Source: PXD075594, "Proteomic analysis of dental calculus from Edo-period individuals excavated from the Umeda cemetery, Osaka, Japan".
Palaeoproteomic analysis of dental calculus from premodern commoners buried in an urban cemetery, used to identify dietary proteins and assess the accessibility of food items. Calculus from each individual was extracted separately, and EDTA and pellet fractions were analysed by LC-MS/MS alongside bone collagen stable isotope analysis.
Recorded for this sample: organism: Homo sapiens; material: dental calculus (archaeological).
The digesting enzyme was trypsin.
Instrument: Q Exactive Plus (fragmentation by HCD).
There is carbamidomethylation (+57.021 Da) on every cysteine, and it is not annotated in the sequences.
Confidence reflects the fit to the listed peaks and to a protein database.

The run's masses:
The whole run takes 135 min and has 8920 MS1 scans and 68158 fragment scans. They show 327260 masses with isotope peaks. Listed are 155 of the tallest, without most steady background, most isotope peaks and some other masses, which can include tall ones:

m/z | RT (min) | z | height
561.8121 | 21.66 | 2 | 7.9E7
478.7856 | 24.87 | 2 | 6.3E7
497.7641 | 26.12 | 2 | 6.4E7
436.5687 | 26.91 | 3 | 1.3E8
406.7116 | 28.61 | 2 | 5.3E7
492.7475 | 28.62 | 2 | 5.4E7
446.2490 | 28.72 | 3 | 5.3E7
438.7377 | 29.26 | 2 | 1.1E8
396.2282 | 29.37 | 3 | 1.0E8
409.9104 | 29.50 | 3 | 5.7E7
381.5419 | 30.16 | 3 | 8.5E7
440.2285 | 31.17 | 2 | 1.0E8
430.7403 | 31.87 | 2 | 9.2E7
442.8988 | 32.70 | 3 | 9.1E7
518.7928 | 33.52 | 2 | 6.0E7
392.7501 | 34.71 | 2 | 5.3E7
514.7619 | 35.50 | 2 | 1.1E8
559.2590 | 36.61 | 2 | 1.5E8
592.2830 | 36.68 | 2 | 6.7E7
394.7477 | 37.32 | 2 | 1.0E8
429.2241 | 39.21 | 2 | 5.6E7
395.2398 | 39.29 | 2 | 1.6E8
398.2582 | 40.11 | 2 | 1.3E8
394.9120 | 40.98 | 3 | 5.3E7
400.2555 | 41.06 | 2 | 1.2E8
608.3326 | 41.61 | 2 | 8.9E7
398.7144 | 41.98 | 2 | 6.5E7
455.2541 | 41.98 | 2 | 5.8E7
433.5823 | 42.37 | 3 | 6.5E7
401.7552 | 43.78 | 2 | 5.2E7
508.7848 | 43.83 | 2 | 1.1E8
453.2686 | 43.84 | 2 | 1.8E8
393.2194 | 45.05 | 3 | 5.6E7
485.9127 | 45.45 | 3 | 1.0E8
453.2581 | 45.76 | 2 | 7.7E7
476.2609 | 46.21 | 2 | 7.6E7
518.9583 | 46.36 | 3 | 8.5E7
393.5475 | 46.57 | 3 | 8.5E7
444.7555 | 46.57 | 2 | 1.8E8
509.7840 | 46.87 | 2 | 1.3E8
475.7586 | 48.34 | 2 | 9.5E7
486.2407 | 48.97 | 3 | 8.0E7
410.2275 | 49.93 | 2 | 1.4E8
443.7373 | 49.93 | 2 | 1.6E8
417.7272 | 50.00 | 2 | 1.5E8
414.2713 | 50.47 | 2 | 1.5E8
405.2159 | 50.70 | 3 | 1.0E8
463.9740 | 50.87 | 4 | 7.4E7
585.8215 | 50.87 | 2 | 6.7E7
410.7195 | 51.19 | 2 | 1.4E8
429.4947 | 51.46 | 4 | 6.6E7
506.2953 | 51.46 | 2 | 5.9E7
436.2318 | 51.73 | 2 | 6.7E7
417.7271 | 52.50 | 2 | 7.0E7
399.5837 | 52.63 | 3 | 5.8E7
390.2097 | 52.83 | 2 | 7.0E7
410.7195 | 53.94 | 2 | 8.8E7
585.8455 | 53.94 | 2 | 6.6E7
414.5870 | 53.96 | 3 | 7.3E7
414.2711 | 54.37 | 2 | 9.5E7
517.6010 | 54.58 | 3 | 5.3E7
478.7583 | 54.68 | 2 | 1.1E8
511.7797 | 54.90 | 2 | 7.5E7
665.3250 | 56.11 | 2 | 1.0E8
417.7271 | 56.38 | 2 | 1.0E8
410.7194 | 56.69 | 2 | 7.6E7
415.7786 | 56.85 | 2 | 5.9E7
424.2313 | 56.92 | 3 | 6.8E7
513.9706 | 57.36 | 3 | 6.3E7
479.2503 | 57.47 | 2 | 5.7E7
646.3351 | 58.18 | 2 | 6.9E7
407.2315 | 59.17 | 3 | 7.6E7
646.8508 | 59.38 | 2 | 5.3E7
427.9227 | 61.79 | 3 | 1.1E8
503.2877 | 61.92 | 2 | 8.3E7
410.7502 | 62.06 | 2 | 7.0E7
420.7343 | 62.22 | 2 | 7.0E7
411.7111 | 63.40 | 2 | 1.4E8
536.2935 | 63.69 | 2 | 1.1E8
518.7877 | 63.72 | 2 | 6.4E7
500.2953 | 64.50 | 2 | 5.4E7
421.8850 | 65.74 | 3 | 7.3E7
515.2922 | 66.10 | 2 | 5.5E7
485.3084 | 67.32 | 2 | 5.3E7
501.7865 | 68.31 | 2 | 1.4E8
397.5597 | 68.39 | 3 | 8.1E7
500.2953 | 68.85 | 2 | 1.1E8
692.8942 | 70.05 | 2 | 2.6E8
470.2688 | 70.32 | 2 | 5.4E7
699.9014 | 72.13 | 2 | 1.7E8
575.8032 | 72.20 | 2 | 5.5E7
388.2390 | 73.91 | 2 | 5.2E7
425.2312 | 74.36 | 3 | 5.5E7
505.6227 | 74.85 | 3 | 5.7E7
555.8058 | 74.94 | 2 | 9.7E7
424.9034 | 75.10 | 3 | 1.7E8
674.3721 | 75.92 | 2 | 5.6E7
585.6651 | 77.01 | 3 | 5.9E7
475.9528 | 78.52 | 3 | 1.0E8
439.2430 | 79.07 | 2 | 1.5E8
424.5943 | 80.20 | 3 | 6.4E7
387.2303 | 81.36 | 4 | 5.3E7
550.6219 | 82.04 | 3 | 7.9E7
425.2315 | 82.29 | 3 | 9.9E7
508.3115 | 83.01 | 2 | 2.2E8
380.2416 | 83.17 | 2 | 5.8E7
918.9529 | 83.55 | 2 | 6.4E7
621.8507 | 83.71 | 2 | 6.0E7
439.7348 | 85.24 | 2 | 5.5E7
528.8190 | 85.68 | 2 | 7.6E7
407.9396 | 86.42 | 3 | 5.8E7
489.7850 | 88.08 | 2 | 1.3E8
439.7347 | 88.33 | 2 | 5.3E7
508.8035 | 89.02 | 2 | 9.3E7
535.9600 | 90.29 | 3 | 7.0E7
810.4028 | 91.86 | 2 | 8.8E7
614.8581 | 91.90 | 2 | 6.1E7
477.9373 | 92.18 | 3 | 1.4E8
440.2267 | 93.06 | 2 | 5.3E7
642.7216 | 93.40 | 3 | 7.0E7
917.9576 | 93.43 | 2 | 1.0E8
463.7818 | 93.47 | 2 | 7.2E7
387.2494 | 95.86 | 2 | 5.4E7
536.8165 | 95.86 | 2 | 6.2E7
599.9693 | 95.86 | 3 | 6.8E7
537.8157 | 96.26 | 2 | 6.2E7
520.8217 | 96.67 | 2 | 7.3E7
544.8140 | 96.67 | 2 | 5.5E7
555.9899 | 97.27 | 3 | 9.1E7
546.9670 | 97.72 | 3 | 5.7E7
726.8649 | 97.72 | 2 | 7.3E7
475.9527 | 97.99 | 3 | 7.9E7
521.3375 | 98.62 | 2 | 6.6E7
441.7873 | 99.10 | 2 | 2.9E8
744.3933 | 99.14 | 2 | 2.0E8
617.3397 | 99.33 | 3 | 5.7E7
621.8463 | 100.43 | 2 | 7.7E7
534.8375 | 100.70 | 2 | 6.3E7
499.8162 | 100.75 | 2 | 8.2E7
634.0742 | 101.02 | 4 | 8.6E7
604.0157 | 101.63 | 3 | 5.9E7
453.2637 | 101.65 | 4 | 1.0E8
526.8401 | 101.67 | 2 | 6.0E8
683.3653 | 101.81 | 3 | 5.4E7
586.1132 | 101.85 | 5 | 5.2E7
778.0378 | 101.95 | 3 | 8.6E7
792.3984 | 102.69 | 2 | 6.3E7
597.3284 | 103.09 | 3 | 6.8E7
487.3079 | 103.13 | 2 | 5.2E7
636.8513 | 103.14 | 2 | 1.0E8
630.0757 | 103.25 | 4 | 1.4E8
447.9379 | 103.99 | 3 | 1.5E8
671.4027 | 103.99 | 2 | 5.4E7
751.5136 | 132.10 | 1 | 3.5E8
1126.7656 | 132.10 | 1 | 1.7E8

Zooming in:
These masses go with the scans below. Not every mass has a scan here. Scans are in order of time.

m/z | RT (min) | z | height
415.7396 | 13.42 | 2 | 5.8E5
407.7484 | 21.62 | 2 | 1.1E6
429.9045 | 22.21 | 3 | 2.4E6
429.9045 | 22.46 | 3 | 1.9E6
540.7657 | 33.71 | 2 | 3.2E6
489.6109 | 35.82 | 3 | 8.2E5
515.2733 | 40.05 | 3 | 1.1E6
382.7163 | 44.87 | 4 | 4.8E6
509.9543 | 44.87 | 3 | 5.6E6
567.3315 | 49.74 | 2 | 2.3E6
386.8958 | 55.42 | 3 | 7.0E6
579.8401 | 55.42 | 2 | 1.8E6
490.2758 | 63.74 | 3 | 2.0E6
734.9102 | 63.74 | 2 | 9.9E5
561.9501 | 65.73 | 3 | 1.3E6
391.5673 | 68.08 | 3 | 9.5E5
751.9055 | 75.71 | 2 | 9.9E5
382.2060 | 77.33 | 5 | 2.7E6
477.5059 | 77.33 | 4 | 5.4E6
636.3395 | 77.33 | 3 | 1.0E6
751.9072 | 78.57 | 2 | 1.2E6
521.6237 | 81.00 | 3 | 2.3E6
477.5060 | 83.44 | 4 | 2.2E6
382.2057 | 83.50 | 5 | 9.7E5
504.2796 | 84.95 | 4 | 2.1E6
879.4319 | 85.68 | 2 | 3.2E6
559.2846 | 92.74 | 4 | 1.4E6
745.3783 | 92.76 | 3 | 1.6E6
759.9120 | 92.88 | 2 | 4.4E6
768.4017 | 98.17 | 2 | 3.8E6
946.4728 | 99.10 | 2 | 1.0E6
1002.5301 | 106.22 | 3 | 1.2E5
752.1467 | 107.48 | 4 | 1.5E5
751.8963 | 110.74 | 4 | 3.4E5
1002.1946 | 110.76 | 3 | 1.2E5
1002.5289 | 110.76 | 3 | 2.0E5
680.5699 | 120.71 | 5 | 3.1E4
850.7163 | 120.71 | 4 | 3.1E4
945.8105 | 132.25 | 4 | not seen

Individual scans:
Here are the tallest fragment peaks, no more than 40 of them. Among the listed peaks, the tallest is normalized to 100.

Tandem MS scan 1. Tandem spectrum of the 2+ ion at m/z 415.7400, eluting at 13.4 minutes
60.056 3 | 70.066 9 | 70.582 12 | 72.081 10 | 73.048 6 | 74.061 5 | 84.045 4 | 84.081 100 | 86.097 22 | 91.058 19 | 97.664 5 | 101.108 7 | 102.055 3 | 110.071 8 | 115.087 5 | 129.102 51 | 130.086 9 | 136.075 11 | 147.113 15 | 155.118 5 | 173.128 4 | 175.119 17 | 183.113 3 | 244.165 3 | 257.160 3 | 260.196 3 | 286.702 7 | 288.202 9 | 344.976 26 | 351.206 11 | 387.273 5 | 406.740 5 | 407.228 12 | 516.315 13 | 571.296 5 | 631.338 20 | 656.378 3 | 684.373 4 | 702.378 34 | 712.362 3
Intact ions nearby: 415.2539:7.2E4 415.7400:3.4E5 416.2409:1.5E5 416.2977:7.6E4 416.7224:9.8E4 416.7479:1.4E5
Ion assignments:
mz,ion
175.119,y1 +R
387.273,y3 +LV
516.315,y4 +Q[Deamidated]
631.338,y5 +D
702.378,y6 +A
257.160,y2-NH3
684.373,y6-H2O
183.113,b2-NH3
101.108,a1
407.228,p-NH3++
72.081,imm. V
84.081,imm. K-NH3
86.097,imm. L/I
Sequence: KADQ[Deamidated]LVR (confident)

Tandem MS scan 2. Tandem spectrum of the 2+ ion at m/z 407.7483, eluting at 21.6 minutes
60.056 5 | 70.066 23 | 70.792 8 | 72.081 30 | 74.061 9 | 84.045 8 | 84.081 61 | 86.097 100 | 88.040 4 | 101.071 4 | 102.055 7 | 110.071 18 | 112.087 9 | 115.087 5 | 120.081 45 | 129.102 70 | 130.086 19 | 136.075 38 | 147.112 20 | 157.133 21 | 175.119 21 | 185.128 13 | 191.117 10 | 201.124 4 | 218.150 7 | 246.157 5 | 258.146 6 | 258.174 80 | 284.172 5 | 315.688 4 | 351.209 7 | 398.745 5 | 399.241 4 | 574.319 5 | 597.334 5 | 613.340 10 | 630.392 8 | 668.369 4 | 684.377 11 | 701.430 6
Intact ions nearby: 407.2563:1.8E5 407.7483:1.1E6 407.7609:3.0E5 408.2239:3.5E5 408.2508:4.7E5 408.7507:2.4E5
Ion assignments: none
Sequence: not identified

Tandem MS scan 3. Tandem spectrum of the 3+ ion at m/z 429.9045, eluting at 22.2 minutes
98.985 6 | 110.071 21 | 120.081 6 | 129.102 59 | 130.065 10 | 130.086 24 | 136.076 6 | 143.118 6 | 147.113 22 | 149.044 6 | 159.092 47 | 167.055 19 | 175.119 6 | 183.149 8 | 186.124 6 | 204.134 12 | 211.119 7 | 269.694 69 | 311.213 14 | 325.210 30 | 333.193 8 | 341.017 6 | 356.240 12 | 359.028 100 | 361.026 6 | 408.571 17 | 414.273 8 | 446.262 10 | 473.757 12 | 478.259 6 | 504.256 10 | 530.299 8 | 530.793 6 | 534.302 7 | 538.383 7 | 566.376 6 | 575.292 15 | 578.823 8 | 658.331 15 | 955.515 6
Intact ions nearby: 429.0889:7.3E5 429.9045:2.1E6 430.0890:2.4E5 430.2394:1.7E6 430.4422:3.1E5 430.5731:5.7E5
Ion assignments:
mz,ion
147.113,y1 +K
333.193,y2 +W
504.256,y4 +GN
575.292,y5 +A
356.240,b3 +ARK
566.376,b5 +PI
955.515,b9
478.259,b9++
129.102,y1-H2O
130.086,y1-NH3
658.331,y6-CH4SO
211.119,b2-NH3
538.383,a5
408.571,p-CH4SO+++
159.092,imm. W
Sequence: ARKPIM[Oxidation]AGNWK (confident)

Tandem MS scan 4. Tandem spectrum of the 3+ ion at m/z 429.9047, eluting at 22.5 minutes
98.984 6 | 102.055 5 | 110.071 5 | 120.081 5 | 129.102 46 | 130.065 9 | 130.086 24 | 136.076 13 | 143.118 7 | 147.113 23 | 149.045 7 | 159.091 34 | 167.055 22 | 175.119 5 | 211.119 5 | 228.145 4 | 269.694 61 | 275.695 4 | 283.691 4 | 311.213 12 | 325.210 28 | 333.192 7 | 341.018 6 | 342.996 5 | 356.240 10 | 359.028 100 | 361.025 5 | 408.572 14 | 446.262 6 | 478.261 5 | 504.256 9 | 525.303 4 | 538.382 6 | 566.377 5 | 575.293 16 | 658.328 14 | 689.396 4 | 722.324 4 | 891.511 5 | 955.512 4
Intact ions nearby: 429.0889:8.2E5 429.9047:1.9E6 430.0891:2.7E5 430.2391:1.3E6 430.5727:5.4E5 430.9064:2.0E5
The same precursor as scan 3 and at about the same time. Recurring here: scan 3's b3, b5, b9, b9++, y1, y2, y4 and y5.
Ion assignments:
mz,ion
147.113,y1 +K
333.192,y2 +W
504.256,y4 +GN
575.293,y5 +A
722.324,y6 +M[Oxidation]
228.145,b2 +AR
356.240,b3 +K
566.377,b5 +PI
283.691,b5++
955.512,b9
478.261,b9++
129.102,y1-H2O
130.086,y1-NH3
658.328,y6-CH4SO
211.119,b2-NH3
891.511,b9-CH4SO
538.382,a5
408.572,p-CH4SO+++
159.091,imm. W
Sequence: ARKPIM[Oxidation]AGNWK (confident)

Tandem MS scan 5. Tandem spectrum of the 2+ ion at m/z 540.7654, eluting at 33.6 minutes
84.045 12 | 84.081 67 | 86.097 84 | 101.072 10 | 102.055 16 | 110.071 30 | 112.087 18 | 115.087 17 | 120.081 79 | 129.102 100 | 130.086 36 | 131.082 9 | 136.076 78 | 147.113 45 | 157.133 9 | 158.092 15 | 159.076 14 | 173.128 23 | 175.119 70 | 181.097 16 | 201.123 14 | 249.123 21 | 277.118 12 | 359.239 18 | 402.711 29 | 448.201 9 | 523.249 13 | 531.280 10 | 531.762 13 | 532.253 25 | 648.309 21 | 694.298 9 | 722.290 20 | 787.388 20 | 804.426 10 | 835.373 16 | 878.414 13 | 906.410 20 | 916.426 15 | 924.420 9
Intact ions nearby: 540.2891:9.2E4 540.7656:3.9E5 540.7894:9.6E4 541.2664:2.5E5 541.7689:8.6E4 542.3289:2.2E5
Ion assignments:
mz,ion
175.119,y1 +R
359.239,y3 +LA
648.309,y5 +CE
402.711,y6++ +R
277.118,b2 +FE
722.290,b5 +RCE
835.373,b6 +L
906.410,b7 +A
158.092,y1-NH3
787.388,y6-NH3
916.426,y7-NH3
249.123,a2
694.298,a5
878.414,a7
531.762,p-H2O++
532.253,p-NH3++
84.045,imm. E-H2O
86.097,imm. L/I
102.055,imm. E
112.087,imm. R-NH3
120.081,imm. F
Sequence: FERCELAR (confident)

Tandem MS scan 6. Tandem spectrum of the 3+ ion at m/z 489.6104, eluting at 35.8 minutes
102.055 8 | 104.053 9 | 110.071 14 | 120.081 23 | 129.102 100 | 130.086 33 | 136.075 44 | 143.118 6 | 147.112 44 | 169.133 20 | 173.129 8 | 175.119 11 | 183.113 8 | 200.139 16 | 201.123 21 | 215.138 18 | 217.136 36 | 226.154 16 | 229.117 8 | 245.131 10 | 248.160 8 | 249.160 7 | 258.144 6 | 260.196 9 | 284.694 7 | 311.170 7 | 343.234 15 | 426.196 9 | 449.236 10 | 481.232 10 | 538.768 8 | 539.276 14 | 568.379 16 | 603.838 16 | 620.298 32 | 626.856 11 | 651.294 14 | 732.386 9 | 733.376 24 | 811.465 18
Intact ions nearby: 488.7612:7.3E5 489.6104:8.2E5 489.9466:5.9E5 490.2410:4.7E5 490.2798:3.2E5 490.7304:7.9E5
Ion assignments:
mz,ion
147.112,y1 +K
343.234,y3 +PV
568.379,y5 +PK
284.694,y5++
811.465,y8 +DGA
129.102,y1-H2O
130.086,y1-NH3
311.170,b3-H2O
426.196,b4-H2O
539.276,b5-H2O
102.055,a1
Sequence: EAKDLVDGAPKPVK (probable)

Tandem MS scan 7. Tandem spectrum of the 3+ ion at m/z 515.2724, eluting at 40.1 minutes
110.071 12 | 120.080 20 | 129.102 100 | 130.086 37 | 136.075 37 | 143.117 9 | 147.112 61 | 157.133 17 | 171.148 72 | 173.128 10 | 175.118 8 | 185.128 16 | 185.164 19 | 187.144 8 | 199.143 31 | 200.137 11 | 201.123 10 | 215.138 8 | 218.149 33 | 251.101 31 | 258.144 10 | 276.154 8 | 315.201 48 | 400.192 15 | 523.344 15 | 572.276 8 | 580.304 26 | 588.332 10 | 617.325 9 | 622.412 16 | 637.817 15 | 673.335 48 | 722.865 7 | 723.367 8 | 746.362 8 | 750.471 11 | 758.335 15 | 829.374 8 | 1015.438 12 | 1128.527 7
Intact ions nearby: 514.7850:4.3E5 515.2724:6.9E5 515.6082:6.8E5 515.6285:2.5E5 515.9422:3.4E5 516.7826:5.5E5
Ion assignments:
mz,ion
147.112,y1 +K
218.149,y2 +A
588.332,y6
580.304,y12++
637.817,y13++ +D
673.335,y14++ +A
722.865,y15++ +V
199.143,b2 +VV
129.102,y1-H2O
130.086,y1-NH3
200.137,y2-H2O
201.123,y2-NH3
171.148,a2
157.133,internal LA-CO
185.128,internal LA
400.192,internal DAGR
723.367,y15++ M+1
Sequence: VVADAGRATDAEGLAK (probable)

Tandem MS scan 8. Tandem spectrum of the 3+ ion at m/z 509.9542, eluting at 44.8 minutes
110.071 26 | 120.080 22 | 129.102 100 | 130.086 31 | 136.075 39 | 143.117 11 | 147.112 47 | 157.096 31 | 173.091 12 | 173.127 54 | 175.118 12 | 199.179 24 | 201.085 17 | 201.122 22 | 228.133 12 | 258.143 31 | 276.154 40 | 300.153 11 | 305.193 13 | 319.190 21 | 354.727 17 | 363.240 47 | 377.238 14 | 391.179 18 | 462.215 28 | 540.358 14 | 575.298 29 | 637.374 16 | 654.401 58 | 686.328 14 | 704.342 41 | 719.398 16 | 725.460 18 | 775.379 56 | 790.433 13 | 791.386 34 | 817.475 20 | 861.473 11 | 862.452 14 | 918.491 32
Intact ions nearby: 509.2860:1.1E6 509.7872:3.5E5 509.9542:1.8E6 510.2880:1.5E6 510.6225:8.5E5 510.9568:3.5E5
Ion assignments:
mz,ion
147.112,y1 +K
276.154,y2 +E
391.179,y3 +D
462.215,y4 +A
575.298,y5 +L
704.342,y6 +E
775.379,y7 +A
540.358,b5
654.401,b6 +N
377.238,b7++ +V
129.102,y1-H2O
130.086,y1-NH3
258.143,y2-H2O
686.328,y6-H2O
637.374,b6-NH3
319.190,b6-NH3++
173.091,internal AE-CO
201.085,internal AE
300.153,internal VAE
Sequence: KRIAANVAELADEK (confident)

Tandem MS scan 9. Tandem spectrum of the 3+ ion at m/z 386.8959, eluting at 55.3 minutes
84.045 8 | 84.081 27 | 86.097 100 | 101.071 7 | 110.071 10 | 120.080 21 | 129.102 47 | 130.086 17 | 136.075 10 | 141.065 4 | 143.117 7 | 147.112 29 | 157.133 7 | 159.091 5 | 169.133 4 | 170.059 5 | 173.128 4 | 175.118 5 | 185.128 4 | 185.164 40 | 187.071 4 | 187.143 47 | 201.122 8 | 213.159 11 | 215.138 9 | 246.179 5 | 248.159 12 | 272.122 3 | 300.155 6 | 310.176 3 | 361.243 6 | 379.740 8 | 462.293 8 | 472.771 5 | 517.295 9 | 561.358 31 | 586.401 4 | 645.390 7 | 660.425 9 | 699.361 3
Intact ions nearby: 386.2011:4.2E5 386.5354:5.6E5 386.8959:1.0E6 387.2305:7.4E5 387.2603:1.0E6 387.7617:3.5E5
Ion assignments:
mz,ion
147.112,y1 +K
246.179,y2 +V
173.128,y3++ +V
517.295,y5 +GD
645.390,y6 +K
379.740,y7++ +L
472.771,y9++ +AD
215.138,b2 +TL
129.102,y1-H2O
130.086,y1-NH3
187.143,a2
157.133,internal LA-CO
185.128,internal LA
187.071,internal AD
272.122,internal GDV
300.155,internal LAD
84.081,imm. K-NH3
86.097,imm. L/I
Sequence: TLADLKGDVVK (confident)

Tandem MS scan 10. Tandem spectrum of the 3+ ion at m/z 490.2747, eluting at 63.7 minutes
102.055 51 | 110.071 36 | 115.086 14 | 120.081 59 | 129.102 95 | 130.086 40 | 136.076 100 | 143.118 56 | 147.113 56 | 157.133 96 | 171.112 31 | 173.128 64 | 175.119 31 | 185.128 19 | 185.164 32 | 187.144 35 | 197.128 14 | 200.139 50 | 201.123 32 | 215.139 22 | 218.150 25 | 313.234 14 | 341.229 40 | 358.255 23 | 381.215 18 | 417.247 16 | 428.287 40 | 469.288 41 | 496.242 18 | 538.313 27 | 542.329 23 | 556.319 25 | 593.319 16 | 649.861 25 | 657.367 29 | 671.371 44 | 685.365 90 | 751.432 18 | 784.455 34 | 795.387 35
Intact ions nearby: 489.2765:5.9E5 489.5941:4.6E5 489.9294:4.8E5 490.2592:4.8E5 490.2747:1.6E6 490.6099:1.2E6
Ion assignments:
mz,ion
147.113,y1 +K
218.150,y2 +A
428.287,y4 +PL
542.329,y5 +N
671.371,y6 +E
784.455,y7 +I
341.229,b3 +RAI
469.288,b4 +Q
556.319,b5 +S
685.365,b6 +E
129.102,y1-H2O
130.086,y1-NH3
200.139,y2-H2O
201.123,y2-NH3
538.313,b5-H2O
313.234,a3
657.367,a6
102.055,imm. E
Sequence: RAIQSEIENPLAK (confident)

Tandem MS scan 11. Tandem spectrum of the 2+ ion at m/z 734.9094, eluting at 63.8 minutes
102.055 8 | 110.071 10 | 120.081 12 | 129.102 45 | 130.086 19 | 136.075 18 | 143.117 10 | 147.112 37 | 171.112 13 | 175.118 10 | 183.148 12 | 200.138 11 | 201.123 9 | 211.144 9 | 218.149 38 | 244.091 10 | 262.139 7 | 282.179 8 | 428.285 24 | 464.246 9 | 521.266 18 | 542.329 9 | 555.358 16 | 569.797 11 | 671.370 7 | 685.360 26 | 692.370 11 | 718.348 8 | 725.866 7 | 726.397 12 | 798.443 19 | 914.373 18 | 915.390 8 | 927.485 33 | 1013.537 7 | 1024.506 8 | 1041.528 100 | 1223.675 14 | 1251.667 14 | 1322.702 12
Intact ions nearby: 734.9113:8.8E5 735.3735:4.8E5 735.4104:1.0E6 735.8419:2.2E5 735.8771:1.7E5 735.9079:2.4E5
Same neutral mass as scan 10, in a different charge state and at about the same time. Shared peaks include scan 10's b6, y1, y2, y4, y5 and y6.
Ion assignments:
mz,ion
147.112,y1 +K
218.149,y2 +A
428.285,y4 +PL
542.329,y5 +N
671.370,y6 +E
685.360,b6
798.443,b7 +I
927.485,b8 +E
464.246,b8++
1041.528,b9 +N
521.266,b9++
569.797,b10++ +P
1251.667,b11 +L
1322.702,b12 +A
129.102,y1-H2O
130.086,y1-NH3
200.138,y2-H2O
201.123,y2-NH3
1024.506,b9-NH3
1013.537,a9
1223.675,a11
726.397,p-NH3++
183.148,internal PL-CO
211.144,internal PL
244.091,internal EN
282.179,internal PLA
102.055,imm. E
Sequence: RAIQSEIENPLAK (confident)

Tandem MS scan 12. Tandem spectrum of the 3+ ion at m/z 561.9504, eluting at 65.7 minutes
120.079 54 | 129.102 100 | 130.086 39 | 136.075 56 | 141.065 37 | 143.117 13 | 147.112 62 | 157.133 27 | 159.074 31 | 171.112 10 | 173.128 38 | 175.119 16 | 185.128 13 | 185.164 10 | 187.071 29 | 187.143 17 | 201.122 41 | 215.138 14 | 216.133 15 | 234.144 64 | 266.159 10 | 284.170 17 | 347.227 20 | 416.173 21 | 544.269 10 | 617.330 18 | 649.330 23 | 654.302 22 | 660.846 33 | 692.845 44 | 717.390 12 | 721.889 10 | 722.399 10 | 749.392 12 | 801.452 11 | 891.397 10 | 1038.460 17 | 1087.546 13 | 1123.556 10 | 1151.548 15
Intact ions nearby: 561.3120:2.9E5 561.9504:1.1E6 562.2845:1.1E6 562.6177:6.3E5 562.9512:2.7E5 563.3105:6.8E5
Ion assignments:
mz,ion
147.112,y1 +K
234.144,y2 +S
347.227,y3 +I
722.399,y6 +DIF
649.330,y12++
692.845,y13++ +S
749.392,y14++ +L
187.071,b2 +AD
129.102,y1-H2O
130.086,y1-NH3
216.133,y2-H2O
617.330,y12-CH4SO++
660.846,y13-CH4SO++
717.390,y14-CH4SO++
159.074,a2
120.079,imm. F
Sequence: ADLSGM[Oxidation]SGARDIFISK (probable)

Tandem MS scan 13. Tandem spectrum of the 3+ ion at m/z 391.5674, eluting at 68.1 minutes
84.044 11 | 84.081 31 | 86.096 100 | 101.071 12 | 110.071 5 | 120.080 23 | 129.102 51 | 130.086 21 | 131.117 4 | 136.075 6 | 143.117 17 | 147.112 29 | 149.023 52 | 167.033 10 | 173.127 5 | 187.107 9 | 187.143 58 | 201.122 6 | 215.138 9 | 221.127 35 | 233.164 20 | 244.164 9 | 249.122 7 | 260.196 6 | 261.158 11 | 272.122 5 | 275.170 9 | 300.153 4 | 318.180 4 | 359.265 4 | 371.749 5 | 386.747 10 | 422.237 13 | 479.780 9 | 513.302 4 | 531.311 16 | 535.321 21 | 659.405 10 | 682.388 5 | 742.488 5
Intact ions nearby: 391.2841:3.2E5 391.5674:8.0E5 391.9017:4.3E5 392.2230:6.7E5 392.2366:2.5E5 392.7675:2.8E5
Ion assignments: none
Sequence: none found

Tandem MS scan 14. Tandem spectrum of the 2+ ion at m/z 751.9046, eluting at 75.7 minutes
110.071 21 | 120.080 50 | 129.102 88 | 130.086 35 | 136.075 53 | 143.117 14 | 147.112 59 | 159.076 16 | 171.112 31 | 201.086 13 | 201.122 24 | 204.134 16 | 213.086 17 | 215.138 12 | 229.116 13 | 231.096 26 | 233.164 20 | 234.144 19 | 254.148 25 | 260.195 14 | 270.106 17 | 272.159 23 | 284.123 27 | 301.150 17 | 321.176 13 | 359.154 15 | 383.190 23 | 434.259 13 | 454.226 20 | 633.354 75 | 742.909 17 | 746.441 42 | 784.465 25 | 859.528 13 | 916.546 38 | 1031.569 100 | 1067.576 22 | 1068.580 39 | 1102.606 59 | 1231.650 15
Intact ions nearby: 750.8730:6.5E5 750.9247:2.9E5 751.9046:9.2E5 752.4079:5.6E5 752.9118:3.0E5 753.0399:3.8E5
Ion assignments:
mz,ion
147.112,y1 +K
260.195,y2 +I
633.354,y6
746.441,y7 +I
859.528,y8 +L
916.546,y9 +G
1031.569,y10 +D
1102.606,y11 +A
1231.650,y12 +E
171.112,b2 +LG
272.159,b3 +T
129.102,y1-H2O
130.086,y1-NH3
254.148,b3-H2O
383.190,b4-H2O
454.226,b5-H2O
143.117,a2
159.076,internal GT
201.086,internal EA
213.086,internal TE-H2O
215.138,internal TI
231.096,internal TE
359.154,internal GTEA
Sequence: LGTEADGLIGTNTIK (confident)

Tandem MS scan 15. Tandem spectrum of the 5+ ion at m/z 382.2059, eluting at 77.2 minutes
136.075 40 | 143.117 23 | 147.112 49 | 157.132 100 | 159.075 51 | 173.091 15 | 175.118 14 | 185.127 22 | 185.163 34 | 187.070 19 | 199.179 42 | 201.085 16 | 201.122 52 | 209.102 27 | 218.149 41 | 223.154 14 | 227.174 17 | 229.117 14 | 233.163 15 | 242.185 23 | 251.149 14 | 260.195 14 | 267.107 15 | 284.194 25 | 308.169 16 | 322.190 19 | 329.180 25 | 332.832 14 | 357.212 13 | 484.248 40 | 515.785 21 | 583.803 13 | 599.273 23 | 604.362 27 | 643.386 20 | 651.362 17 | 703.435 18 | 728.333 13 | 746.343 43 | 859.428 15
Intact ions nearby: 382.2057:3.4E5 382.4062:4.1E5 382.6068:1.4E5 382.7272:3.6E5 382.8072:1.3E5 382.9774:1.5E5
Ion assignments:
mz,ion
147.112,y1 +K
218.149,y2 +A
484.248,y4 +HE
599.273,y5 +N[Deamidated]
746.343,y6 +F
859.428,y7 +I
332.832,y8+++ +H
583.803,y10++ +VA
185.127,b2 +AL
201.122,y2-NH3
329.180,y3-H2O
728.333,y6-H2O
515.785,b10-H2O++
157.132,a2
159.075,internal N[Deamidated]A-CO
173.091,internal AE-CO
187.070,internal N[Deamidated]A
199.179,internal LL-CO
201.085,internal AE
209.102,internal AH
223.154,internal HI-CO
227.174,internal LL
229.117,internal EV
242.185,internal LK
251.149,internal HI
267.107,internal HE
308.169,internal VAH
357.212,internal LKN[Deamidated]
Sequence: ALLKN[Deamidated]AEVAHIFN[Deamidated]HEAK (probable)

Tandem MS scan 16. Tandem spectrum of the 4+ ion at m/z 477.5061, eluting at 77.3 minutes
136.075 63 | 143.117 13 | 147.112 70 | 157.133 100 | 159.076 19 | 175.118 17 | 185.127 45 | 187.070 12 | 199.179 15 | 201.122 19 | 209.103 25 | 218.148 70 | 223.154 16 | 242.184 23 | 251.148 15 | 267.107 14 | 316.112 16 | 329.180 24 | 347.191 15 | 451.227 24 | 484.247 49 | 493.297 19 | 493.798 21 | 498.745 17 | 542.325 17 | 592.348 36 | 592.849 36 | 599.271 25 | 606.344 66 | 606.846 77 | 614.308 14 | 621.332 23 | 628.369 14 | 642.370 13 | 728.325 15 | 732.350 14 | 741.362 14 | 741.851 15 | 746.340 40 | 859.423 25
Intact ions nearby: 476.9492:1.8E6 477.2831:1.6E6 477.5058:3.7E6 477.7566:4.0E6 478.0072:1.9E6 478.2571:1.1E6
The same neutral mass as scan 15, in a different charge state and at about the same time. Recurring here: scan 15's b2, y1, y2, y4, y5, y6 and y7.
Ion assignments:
mz,ion
147.112,y1 +K
218.148,y2 +A
347.191,y3 +E
484.247,y4 +H
599.271,y5 +N[Deamidated]
746.340,y6 +F
859.423,y7 +I
498.745,y8++ +H
185.127,b2 +AL
201.122,y2-NH3
329.180,y3-H2O
728.325,y6-H2O
732.350,y13-H2O++
157.133,a2
159.076,internal N[Deamidated]A-CO
187.070,internal N[Deamidated]A
209.103,internal AH
223.154,internal HI-CO
242.184,internal LK
251.148,internal HI
267.107,internal HE
316.112,internal N[Deamidated]AE
Sequence: ALLKN[Deamidated]AEVAHIFN[Deamidated]HEAK (probable)

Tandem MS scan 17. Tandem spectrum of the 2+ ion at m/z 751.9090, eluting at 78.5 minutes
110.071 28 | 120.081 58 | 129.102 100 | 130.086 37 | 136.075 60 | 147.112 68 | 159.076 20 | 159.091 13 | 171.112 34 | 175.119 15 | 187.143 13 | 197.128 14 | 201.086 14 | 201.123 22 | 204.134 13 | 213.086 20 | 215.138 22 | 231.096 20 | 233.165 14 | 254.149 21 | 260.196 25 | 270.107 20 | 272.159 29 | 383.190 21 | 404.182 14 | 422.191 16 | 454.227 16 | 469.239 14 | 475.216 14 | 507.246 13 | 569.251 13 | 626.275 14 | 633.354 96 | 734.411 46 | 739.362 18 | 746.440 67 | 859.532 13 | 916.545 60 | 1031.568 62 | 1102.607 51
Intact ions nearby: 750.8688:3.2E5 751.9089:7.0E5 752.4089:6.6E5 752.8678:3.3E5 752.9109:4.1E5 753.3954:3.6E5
Same precursor as scan 14, but 3 min later. Recurring here: that scan's b3, y1, y2, y6, y7, y9, y10 and y11.
Ion assignments:
mz,ion
147.112,y1 +K
260.196,y2 +I
633.354,y6
746.440,y7 +I
916.545,y9 +GL
1031.568,y10 +D
1102.607,y11 +A
171.112,b2 +LG
272.159,b3 +T
129.102,y1-H2O
130.086,y1-NH3
254.149,b3-H2O
383.190,b4-H2O
454.227,b5-H2O
569.251,b6-H2O
626.275,b7-H2O
739.362,b8-H2O
159.076,internal GT
187.143,internal TI-CO
197.128,internal TI-H2O
201.086,internal EA
213.086,internal TE-H2O
215.138,internal TI
231.096,internal TE
Sequence: LGTEADGLIGTNTIK (confident)

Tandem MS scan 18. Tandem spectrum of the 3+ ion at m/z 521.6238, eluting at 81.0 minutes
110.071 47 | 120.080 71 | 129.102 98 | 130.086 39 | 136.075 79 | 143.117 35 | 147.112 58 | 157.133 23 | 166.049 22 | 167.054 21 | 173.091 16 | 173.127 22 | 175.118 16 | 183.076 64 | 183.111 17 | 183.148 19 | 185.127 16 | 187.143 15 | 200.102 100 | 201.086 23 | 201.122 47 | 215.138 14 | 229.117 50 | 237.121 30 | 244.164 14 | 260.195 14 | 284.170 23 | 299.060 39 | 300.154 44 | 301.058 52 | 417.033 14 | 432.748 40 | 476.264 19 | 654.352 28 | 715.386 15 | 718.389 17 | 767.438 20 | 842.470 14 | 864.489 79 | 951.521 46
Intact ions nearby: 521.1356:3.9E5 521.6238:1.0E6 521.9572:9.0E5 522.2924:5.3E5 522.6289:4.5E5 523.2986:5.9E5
Ion assignments:
mz,ion
147.112,y1 +K
284.170,y2 +H
654.352,y5 +EQL
767.438,y6 +L
864.489,y7 +P
432.748,y7++
951.521,y8 +S
476.264,y8++
200.102,b2 +AQ
129.102,y1-H2O
130.086,y1-NH3
183.076,b2-NH3
300.154,internal VEA
718.389,internal PLEQLH
110.071,imm. H
Sequence: AQVEALSPLEQLHK (confident)

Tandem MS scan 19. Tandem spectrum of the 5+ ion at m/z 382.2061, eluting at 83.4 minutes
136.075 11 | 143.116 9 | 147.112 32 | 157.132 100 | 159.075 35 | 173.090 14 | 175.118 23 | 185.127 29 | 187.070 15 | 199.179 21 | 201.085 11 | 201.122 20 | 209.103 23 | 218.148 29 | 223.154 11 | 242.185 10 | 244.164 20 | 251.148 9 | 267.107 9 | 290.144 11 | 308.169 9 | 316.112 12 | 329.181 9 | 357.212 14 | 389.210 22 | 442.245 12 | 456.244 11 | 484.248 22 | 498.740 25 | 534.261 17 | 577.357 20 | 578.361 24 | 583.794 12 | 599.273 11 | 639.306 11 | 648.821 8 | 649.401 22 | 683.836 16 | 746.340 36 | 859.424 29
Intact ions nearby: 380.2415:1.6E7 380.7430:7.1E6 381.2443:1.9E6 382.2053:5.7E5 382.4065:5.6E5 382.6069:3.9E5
The same precursor as scan 15, but 6 min later. Recurring here: that scan's b2, y1, y2, y4, y5, y6, y7 and y10++.
Ion assignments:
mz,ion
147.112,y1 +K
218.148,y2 +A
484.248,y4 +HE
599.273,y5 +N[Deamidated]
746.340,y6 +F
859.424,y7 +I
498.740,y8++ +H
534.261,y9++ +A
583.794,y10++ +V
683.836,y12++ +AE
185.127,b2 +AL
201.122,y2-NH3
329.181,y3-H2O
639.306,y11-H2O++
157.132,a2
159.075,internal N[Deamidated]A-CO
173.090,internal AE-CO
187.070,internal N[Deamidated]A
201.085,internal AE
209.103,internal AH
223.154,internal HI-CO
242.185,internal LK
251.148,internal HI
267.107,internal HE
308.169,internal VAH
316.112,internal N[Deamidated]AE
357.212,internal LKN[Deamidated]
Sequence: ALLKN[Deamidated]AEVAHIFN[Deamidated]HEAK (probable)

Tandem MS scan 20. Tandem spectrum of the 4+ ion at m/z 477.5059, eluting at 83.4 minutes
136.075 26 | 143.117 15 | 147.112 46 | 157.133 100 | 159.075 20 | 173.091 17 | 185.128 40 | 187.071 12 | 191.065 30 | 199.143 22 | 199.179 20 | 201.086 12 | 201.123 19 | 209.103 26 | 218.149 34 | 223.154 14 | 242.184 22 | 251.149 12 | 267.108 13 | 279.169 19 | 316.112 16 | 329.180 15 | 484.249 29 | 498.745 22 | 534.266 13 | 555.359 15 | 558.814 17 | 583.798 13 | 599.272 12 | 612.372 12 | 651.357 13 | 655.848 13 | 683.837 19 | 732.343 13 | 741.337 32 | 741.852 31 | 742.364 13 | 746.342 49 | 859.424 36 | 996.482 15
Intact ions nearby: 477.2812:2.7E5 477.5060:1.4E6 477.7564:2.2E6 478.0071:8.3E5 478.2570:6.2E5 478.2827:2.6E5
Same neutral mass as scan 19, in a different charge state and at about the same time. Shared peaks include that scan's y4, y5, y6, y7, y8++, y9++, y10++ and y12++.
Ion assignments:
mz,ion
147.112,y1 +K
218.149,y2 +A
484.249,y4 +HE
599.272,y5 +N[Deamidated]
746.342,y6 +F
859.424,y7 +I
996.482,y8 +H
498.745,y8++
534.266,y9++ +A
583.798,y10++ +V
683.837,y12++ +AE
185.128,b2 +AL
612.372,b6
201.123,y2-NH3
329.180,y3-H2O
732.343,y13-H2O++
157.133,a2
159.075,internal N[Deamidated]A-CO
173.091,internal AE-CO
187.071,internal N[Deamidated]A
201.086,internal AE
209.103,internal AH
223.154,internal HI-CO
242.184,internal LK
251.149,internal HI
267.108,internal HE
316.112,internal N[Deamidated]AE
Sequence: ALLKN[Deamidated]AEVAHIFN[Deamidated]HEAK (probable)

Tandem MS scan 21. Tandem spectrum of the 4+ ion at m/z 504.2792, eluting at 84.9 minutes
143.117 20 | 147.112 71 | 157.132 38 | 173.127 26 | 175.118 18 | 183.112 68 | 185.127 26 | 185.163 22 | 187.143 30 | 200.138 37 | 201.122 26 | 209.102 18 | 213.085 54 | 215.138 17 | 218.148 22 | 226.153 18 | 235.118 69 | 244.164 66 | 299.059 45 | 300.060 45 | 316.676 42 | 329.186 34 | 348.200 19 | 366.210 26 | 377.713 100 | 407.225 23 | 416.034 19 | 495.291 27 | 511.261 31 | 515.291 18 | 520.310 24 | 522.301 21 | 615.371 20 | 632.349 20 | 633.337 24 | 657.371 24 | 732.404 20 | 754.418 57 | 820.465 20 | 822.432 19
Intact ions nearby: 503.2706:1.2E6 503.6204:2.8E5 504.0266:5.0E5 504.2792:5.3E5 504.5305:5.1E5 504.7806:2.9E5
Ion assignments:
mz,ion
147.112,y1 +K
244.164,y2 +P
407.225,y3 +Y
520.310,y4 +L
657.371,y5 +H
329.186,y5++
754.418,y6 +P
377.713,y6++
226.153,y2-H2O
495.291,b5-H2O
632.349,b6-H2O
633.337,b6-NH3
316.676,b6-H2O++
732.404,b7-NH3
366.210,b7-H2O++
515.291,b10-H2O++
200.138,a2
157.132,internal LA-CO
173.127,internal VT-CO
183.112,internal VT-H2O
185.127,internal LA
187.143,internal TL-CO
201.122,internal VT
209.102,internal AH
213.085,internal PD
215.138,internal TL
235.118,internal PH
348.200,internal PHL
511.261,internal PHLY
Sequence: QVTLAHVIANPDPHLYPK with an M+1 precursor (probable)

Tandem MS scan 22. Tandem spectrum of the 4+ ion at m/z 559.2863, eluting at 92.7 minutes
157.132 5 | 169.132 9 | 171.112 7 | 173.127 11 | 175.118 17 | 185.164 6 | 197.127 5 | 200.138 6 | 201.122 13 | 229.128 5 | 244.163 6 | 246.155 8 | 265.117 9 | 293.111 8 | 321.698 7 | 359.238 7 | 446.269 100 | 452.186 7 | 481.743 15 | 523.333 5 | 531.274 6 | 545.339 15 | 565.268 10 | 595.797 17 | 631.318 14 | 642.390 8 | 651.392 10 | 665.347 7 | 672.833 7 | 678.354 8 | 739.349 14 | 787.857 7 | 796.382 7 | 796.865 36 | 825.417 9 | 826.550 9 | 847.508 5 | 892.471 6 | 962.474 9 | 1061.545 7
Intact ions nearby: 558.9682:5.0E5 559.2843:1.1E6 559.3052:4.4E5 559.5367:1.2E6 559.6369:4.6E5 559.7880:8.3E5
Ion assignments:
mz,ion
175.118,y1 +R
246.155,y2 +A
359.238,y3 +L
446.269,y4 +S
545.339,y5 +V
642.390,y6 +P
321.698,y6++
452.186,b5
565.268,b6 +I
678.354,b7 +I
825.417,b8 +F
962.474,b9 +H
481.743,b9++
1061.545,b10 +V
531.274,b10++
595.797,b11++ +E
631.318,b12++ +A
739.349,b14++ +TD
796.865,b15++ +D
229.128,y2-NH3
672.833,b13-H2O++
787.857,b15-H2O++
169.132,internal PV-CO
173.127,internal SL-CO
197.127,internal PV
201.122,internal SL
Sequence: AGADHIIFHVEATDDPVSLAR (confident)

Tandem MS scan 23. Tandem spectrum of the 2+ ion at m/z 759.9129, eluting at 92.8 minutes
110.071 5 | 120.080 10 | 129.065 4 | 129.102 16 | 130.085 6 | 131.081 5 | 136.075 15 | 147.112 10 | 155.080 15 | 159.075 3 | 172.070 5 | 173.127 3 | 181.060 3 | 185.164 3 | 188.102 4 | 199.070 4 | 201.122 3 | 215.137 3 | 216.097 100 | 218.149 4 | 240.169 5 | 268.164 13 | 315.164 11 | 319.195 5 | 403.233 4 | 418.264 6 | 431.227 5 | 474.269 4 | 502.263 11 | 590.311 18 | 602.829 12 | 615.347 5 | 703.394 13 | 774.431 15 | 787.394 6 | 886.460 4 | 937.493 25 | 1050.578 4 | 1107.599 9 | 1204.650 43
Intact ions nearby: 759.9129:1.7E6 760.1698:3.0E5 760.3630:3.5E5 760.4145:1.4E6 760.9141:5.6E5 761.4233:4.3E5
Ion assignments:
mz,ion
147.112,y1 +K
218.149,y2 +A
319.195,y3 +T
418.264,y4 +V
590.311,y6 +GD
703.394,y7 +I
774.431,y8 +A
937.493,y9 +Y
1050.578,y10 +I
1107.599,y11 +G
1204.650,y12 +P
602.829,y12++
216.097,b2 +TN
315.164,b3 +V
129.102,y1-H2O
130.085,y1-NH3
201.122,y2-NH3
199.070,b2-NH3
188.102,a2
155.080,internal PG
268.164,internal PGI
431.227,internal PGIY
502.263,internal PGIYA
615.347,internal PGIYAI
136.075,imm. Y
Sequence: TNVPGIYAIGDVTAK (confident)

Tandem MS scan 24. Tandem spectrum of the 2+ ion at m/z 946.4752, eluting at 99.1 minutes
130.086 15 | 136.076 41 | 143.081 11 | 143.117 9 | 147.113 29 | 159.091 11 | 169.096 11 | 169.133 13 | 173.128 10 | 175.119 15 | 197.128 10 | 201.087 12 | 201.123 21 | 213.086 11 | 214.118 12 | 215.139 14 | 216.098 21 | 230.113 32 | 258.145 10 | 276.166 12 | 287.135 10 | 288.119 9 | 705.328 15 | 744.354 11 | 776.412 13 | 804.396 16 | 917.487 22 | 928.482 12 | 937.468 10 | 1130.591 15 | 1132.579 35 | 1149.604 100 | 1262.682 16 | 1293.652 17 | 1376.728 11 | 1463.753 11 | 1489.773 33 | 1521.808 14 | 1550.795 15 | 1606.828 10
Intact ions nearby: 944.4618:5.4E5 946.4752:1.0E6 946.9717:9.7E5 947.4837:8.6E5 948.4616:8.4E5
Ion assignments:
mz,ion
175.119,y1 +R
276.166,y2 +T
705.328,y5 +WQD
804.396,y6 +V
917.487,y7 +I
1130.591,y9 +NV
1293.652,y10 +Y
1489.773,y12 +PV
216.098,b2 +NT
288.119,internal TGE
136.076,imm. Y
159.091,imm. W
Sequence: NTGEPVYNVIVWQDTR with an M+1 precursor (confident)

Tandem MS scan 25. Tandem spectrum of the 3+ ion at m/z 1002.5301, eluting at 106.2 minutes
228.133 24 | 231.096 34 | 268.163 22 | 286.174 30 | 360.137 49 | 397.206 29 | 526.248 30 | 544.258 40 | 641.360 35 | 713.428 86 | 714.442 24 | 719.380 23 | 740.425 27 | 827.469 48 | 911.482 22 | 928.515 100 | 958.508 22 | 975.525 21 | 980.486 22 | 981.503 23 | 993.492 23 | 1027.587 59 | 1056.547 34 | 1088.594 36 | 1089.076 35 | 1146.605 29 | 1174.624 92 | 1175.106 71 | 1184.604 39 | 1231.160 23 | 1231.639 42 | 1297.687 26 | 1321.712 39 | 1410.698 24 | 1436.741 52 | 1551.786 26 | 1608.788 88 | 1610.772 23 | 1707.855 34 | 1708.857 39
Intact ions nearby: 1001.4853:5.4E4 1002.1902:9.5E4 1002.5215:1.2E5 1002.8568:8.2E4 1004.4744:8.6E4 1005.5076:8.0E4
Ion assignments:
mz,ion
713.428,y6
827.469,y7 +N
928.515,y8 +T
1027.587,y9 +V
1321.712,y11 +FF
1436.741,y12 +D
1551.786,y13 +D
1608.788,y14 +G
1707.855,y15 +V
1088.594,y19++
1174.624,y21++ +GD
1231.160,y22++ +I
1410.698,y25++ +TEE
286.174,b3 +ALT
544.258,b5 +EE
1056.547,b10
1184.604,b11 +Q
1297.687,b12 +I
911.482,y8-NH3
268.163,b3-H2O
397.206,b4-H2O
526.248,b5-H2O
980.486,b18-H2O++
228.133,internal VQ
231.096,internal TE
360.137,internal TEE
1708.857,y15 M+1
Sequence: ALTEEIGDKVQIVGDDFFVTNPERLAK with an M+1 precursor (confident)

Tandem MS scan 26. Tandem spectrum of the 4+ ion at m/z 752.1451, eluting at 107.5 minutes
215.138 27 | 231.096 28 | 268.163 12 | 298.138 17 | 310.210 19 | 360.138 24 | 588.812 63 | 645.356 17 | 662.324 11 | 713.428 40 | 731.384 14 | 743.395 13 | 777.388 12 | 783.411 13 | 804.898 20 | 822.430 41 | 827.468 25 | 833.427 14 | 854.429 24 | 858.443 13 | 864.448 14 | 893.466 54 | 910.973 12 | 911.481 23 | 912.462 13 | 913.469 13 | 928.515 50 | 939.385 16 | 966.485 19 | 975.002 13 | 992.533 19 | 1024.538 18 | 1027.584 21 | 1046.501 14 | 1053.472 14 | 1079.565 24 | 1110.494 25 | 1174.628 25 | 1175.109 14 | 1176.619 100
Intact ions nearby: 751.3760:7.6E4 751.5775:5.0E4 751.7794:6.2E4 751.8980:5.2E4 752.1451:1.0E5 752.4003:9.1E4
Ion assignments:
mz,ion
713.428,y6
827.468,y7 +N
928.515,y8 +T
1027.584,y9 +V
804.898,y14++
854.429,y15++ +V
910.973,y16++ +I
975.002,y17++ +Q
1024.538,y18++ +V
783.411,y21+++ +GDK
911.481,y8-NH3
966.485,y17-NH3++
1079.565,y19-H2O++
268.163,b3-H2O
360.138,internal TEE
Sequence: ALTEEIGDKVQIVGDDFFVTNPERLAK with an M+1 precursor (probable)

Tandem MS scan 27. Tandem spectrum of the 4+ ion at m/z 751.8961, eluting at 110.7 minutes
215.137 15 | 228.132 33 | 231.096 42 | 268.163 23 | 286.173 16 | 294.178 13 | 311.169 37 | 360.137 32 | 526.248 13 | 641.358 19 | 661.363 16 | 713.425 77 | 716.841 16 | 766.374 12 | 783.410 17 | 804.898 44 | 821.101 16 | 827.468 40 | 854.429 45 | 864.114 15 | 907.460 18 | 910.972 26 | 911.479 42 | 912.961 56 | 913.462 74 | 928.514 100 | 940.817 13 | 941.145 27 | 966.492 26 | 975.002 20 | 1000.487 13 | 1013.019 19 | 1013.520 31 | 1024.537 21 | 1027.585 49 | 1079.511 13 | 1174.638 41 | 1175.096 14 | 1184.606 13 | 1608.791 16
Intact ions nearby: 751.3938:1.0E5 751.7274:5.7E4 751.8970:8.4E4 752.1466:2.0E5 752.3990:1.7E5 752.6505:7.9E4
Ion assignments:
mz,ion
713.425,y6
827.468,y7 +N
928.514,y8 +T
1027.585,y9 +V
1174.638,y10 +F
661.363,y11++ +F
1608.791,y14 +GDD
804.898,y14++
854.429,y15++ +V
910.972,y16++ +I
975.002,y17++ +Q
1024.537,y18++ +V
783.410,y21+++ +GDK
821.101,y22+++ +I
864.114,y23+++ +E
940.817,y25+++ +TE
286.173,b3 +ALT
1184.606,b11
911.479,y8-NH3
966.492,y17-NH3++
268.163,b3-H2O
526.248,b5-H2O
215.137,internal LT
228.132,internal VQ
231.096,internal TE
360.137,internal TEE
941.145,y25+++ M+1
Sequence: ALTEEIGDKVQIVGDDFFVTNPERLAK (confident)

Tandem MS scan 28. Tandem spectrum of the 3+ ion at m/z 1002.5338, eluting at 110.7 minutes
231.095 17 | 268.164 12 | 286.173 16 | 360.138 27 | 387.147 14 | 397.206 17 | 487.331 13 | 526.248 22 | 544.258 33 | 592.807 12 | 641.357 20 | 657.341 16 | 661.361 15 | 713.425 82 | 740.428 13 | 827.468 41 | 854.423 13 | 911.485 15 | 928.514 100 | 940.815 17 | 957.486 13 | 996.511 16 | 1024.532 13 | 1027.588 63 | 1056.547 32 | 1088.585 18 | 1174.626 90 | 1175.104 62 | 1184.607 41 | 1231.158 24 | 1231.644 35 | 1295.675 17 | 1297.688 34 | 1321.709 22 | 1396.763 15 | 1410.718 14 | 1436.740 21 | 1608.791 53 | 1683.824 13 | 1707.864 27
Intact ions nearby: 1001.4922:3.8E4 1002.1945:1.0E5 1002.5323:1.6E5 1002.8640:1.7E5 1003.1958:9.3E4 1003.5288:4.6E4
Ion assignments:
mz,ion
487.331,y4
713.425,y6 +PE
827.468,y7 +N
928.514,y8 +T
1027.588,y9 +V
1321.709,y11 +FF
661.361,y11++
1436.740,y12 +D
1608.791,y14 +GD
1707.864,y15 +V
854.423,y15++
1024.532,y18++ +VQI
1088.585,y19++ +K
1231.158,y22++ +IGD
1295.675,y23++ +E
1410.718,y25++ +TE
940.815,y25+++
286.173,b3 +ALT
544.258,b5 +EE
657.341,b6 +I
957.486,b9 +GDK
1056.547,b10 +V
1184.607,b11 +Q
592.807,b11++
1297.688,b12 +I
1396.763,b13 +V
1683.824,b16 +GDD
911.485,y8-NH3
268.164,b3-H2O
397.206,b4-H2O
526.248,b5-H2O
996.511,p-NH3+++
231.095,internal TE
360.138,internal TEE
387.147,internal VGDD
Sequence: ALTEEIGDKVQIVGDDFFVTNPERLAK with an M+1 precursor (probable)

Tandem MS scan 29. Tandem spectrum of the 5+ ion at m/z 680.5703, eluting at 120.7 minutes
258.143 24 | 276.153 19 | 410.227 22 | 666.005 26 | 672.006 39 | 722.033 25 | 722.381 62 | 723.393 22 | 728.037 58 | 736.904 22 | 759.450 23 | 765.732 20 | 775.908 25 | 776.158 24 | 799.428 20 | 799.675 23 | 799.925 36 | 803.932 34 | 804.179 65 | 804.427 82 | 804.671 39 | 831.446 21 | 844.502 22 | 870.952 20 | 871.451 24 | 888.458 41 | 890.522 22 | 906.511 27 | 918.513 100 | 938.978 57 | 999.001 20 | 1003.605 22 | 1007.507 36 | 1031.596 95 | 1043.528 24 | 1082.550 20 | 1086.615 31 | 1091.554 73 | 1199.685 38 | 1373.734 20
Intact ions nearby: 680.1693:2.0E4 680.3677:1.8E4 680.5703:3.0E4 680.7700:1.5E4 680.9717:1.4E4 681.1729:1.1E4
Ion assignments:
mz,ion
276.153,y2 +EK
844.502,y6
1086.615,y8 +EL
1373.734,y11 +GTE
736.904,y12++ +V
888.458,y15++ +TSD
938.978,y16++ +T
1007.507,y17++ +H
672.006,y17+++
1091.554,y19++ +PA
728.037,y19+++
765.732,y20+++ +L
759.450,b7
906.511,b8 +F
258.143,y2-H2O
999.001,y17-NH3++
1082.550,y19-H2O++
Sequence: AIISARFFPVLPAHTTSDVGTEELLRWIEK with an M+2 precursor (probable)

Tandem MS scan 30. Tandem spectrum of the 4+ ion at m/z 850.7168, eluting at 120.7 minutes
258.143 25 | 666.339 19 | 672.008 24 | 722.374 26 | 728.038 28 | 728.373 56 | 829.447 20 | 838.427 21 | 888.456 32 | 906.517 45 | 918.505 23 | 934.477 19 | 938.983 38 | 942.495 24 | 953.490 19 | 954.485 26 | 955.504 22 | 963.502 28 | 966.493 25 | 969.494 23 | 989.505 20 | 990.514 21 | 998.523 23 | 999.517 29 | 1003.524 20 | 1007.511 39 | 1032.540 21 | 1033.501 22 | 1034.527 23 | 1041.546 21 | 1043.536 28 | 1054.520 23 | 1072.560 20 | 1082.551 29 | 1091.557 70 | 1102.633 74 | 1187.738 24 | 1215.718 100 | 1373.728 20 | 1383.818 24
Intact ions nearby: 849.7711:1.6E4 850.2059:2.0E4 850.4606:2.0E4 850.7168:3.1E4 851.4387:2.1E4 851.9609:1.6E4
Ion assignments:
mz,ion
1373.728,y11
888.456,y15++
938.983,y16++ +T
1007.511,y17++ +H
672.008,y17+++
1091.557,y19++ +PA
728.038,y19+++
906.517,b8
1102.633,b10 +PV
1215.718,b11 +L
1383.818,b13 +PA
1003.524,b27+++
258.143,y2-H2O
1034.527,y18-NH3++
1082.551,y19-H2O++
954.485,b18-NH3++
1032.540,b20-NH3++
728.373,y19+++ M+1
Sequence: AIISARFFPVLPAHTTSDVGTEELLRWIEK with an M+3 precursor (probable)

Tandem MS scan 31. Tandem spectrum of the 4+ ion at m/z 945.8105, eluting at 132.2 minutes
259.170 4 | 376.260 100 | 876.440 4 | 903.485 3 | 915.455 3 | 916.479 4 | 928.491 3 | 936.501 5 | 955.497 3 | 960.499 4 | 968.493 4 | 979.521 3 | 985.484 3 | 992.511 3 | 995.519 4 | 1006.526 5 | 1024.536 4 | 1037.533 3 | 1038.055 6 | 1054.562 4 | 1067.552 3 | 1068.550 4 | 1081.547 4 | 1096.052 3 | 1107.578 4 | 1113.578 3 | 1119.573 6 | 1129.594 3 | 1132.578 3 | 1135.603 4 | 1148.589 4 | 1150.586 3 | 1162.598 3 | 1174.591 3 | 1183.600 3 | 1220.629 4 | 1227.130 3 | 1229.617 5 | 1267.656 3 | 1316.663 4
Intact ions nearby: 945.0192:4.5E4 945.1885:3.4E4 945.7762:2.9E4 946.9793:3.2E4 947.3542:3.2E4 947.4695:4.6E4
Ion assignments: none
Sequence: no reliable match

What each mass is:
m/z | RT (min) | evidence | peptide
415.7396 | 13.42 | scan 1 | KADQ[Deamidated]LVR
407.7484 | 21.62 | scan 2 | unlabelled
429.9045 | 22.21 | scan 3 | ARKPIM[Oxidation]AGNWK
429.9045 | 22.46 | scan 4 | ARKPIM[Oxidation]AGNWK
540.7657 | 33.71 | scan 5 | FERCELAR
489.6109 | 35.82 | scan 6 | EAKDLVDGAPKPVK
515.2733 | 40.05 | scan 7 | VVADAGRATDAEGLAK
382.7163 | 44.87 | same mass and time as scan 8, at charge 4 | KRIAANVAELADEK
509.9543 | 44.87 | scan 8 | KRIAANVAELADEK
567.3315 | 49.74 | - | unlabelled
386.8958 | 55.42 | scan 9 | TLADLKGDVVK
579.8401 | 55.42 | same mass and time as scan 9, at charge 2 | TLADLKGDVVK
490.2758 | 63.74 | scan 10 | RAIQSEIENPLAK
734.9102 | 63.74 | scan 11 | RAIQSEIENPLAK
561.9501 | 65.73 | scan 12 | ADLSGM[Oxidation]SGARDIFISK
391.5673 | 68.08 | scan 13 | unlabelled
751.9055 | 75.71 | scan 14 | LGTEADGLIGTNTIK
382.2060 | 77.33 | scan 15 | ALLKN[Deamidated]AEVAHIFN[Deamidated]HEAK
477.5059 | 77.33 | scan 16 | ALLKN[Deamidated]AEVAHIFN[Deamidated]HEAK
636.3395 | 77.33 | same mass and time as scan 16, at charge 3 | ALLKN[Deamidated]AEVAHIFN[Deamidated]HEAK
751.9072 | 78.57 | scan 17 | LGTEADGLIGTNTIK
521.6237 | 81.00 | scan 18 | AQVEALSPLEQLHK
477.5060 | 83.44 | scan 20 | ALLKN[Deamidated]AEVAHIFN[Deamidated]HEAK
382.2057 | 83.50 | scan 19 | ALLKN[Deamidated]AEVAHIFN[Deamidated]HEAK
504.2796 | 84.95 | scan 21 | QVTLAHVIANPDPHLYPK with an M+1 precursor
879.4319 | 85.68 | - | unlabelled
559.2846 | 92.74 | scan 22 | AGADHIIFHVEATDDPVSLAR
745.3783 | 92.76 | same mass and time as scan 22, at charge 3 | AGADHIIFHVEATDDPVSLAR
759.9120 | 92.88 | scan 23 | TNVPGIYAIGDVTAK
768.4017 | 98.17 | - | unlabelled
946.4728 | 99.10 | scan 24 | NTGEPVYNVIVWQDTR with an M+1 precursor
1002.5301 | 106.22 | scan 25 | ALTEEIGDKVQIVGDDFFVTNPERLAK with an M+1 precursor
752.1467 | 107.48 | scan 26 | ALTEEIGDKVQIVGDDFFVTNPERLAK with an M+1 precursor
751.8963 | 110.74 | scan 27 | ALTEEIGDKVQIVGDDFFVTNPERLAK
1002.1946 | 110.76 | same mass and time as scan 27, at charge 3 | ALTEEIGDKVQIVGDDFFVTNPERLAK
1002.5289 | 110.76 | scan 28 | ALTEEIGDKVQIVGDDFFVTNPERLAK with an M+1 precursor
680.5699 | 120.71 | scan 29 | AIISARFFPVLPAHTTSDVGTEELLRWIEK with an M+2 precursor
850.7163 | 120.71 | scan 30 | AIISARFFPVLPAHTTSDVGTEELLRWIEK with an M+3 precursor
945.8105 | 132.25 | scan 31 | unlabelled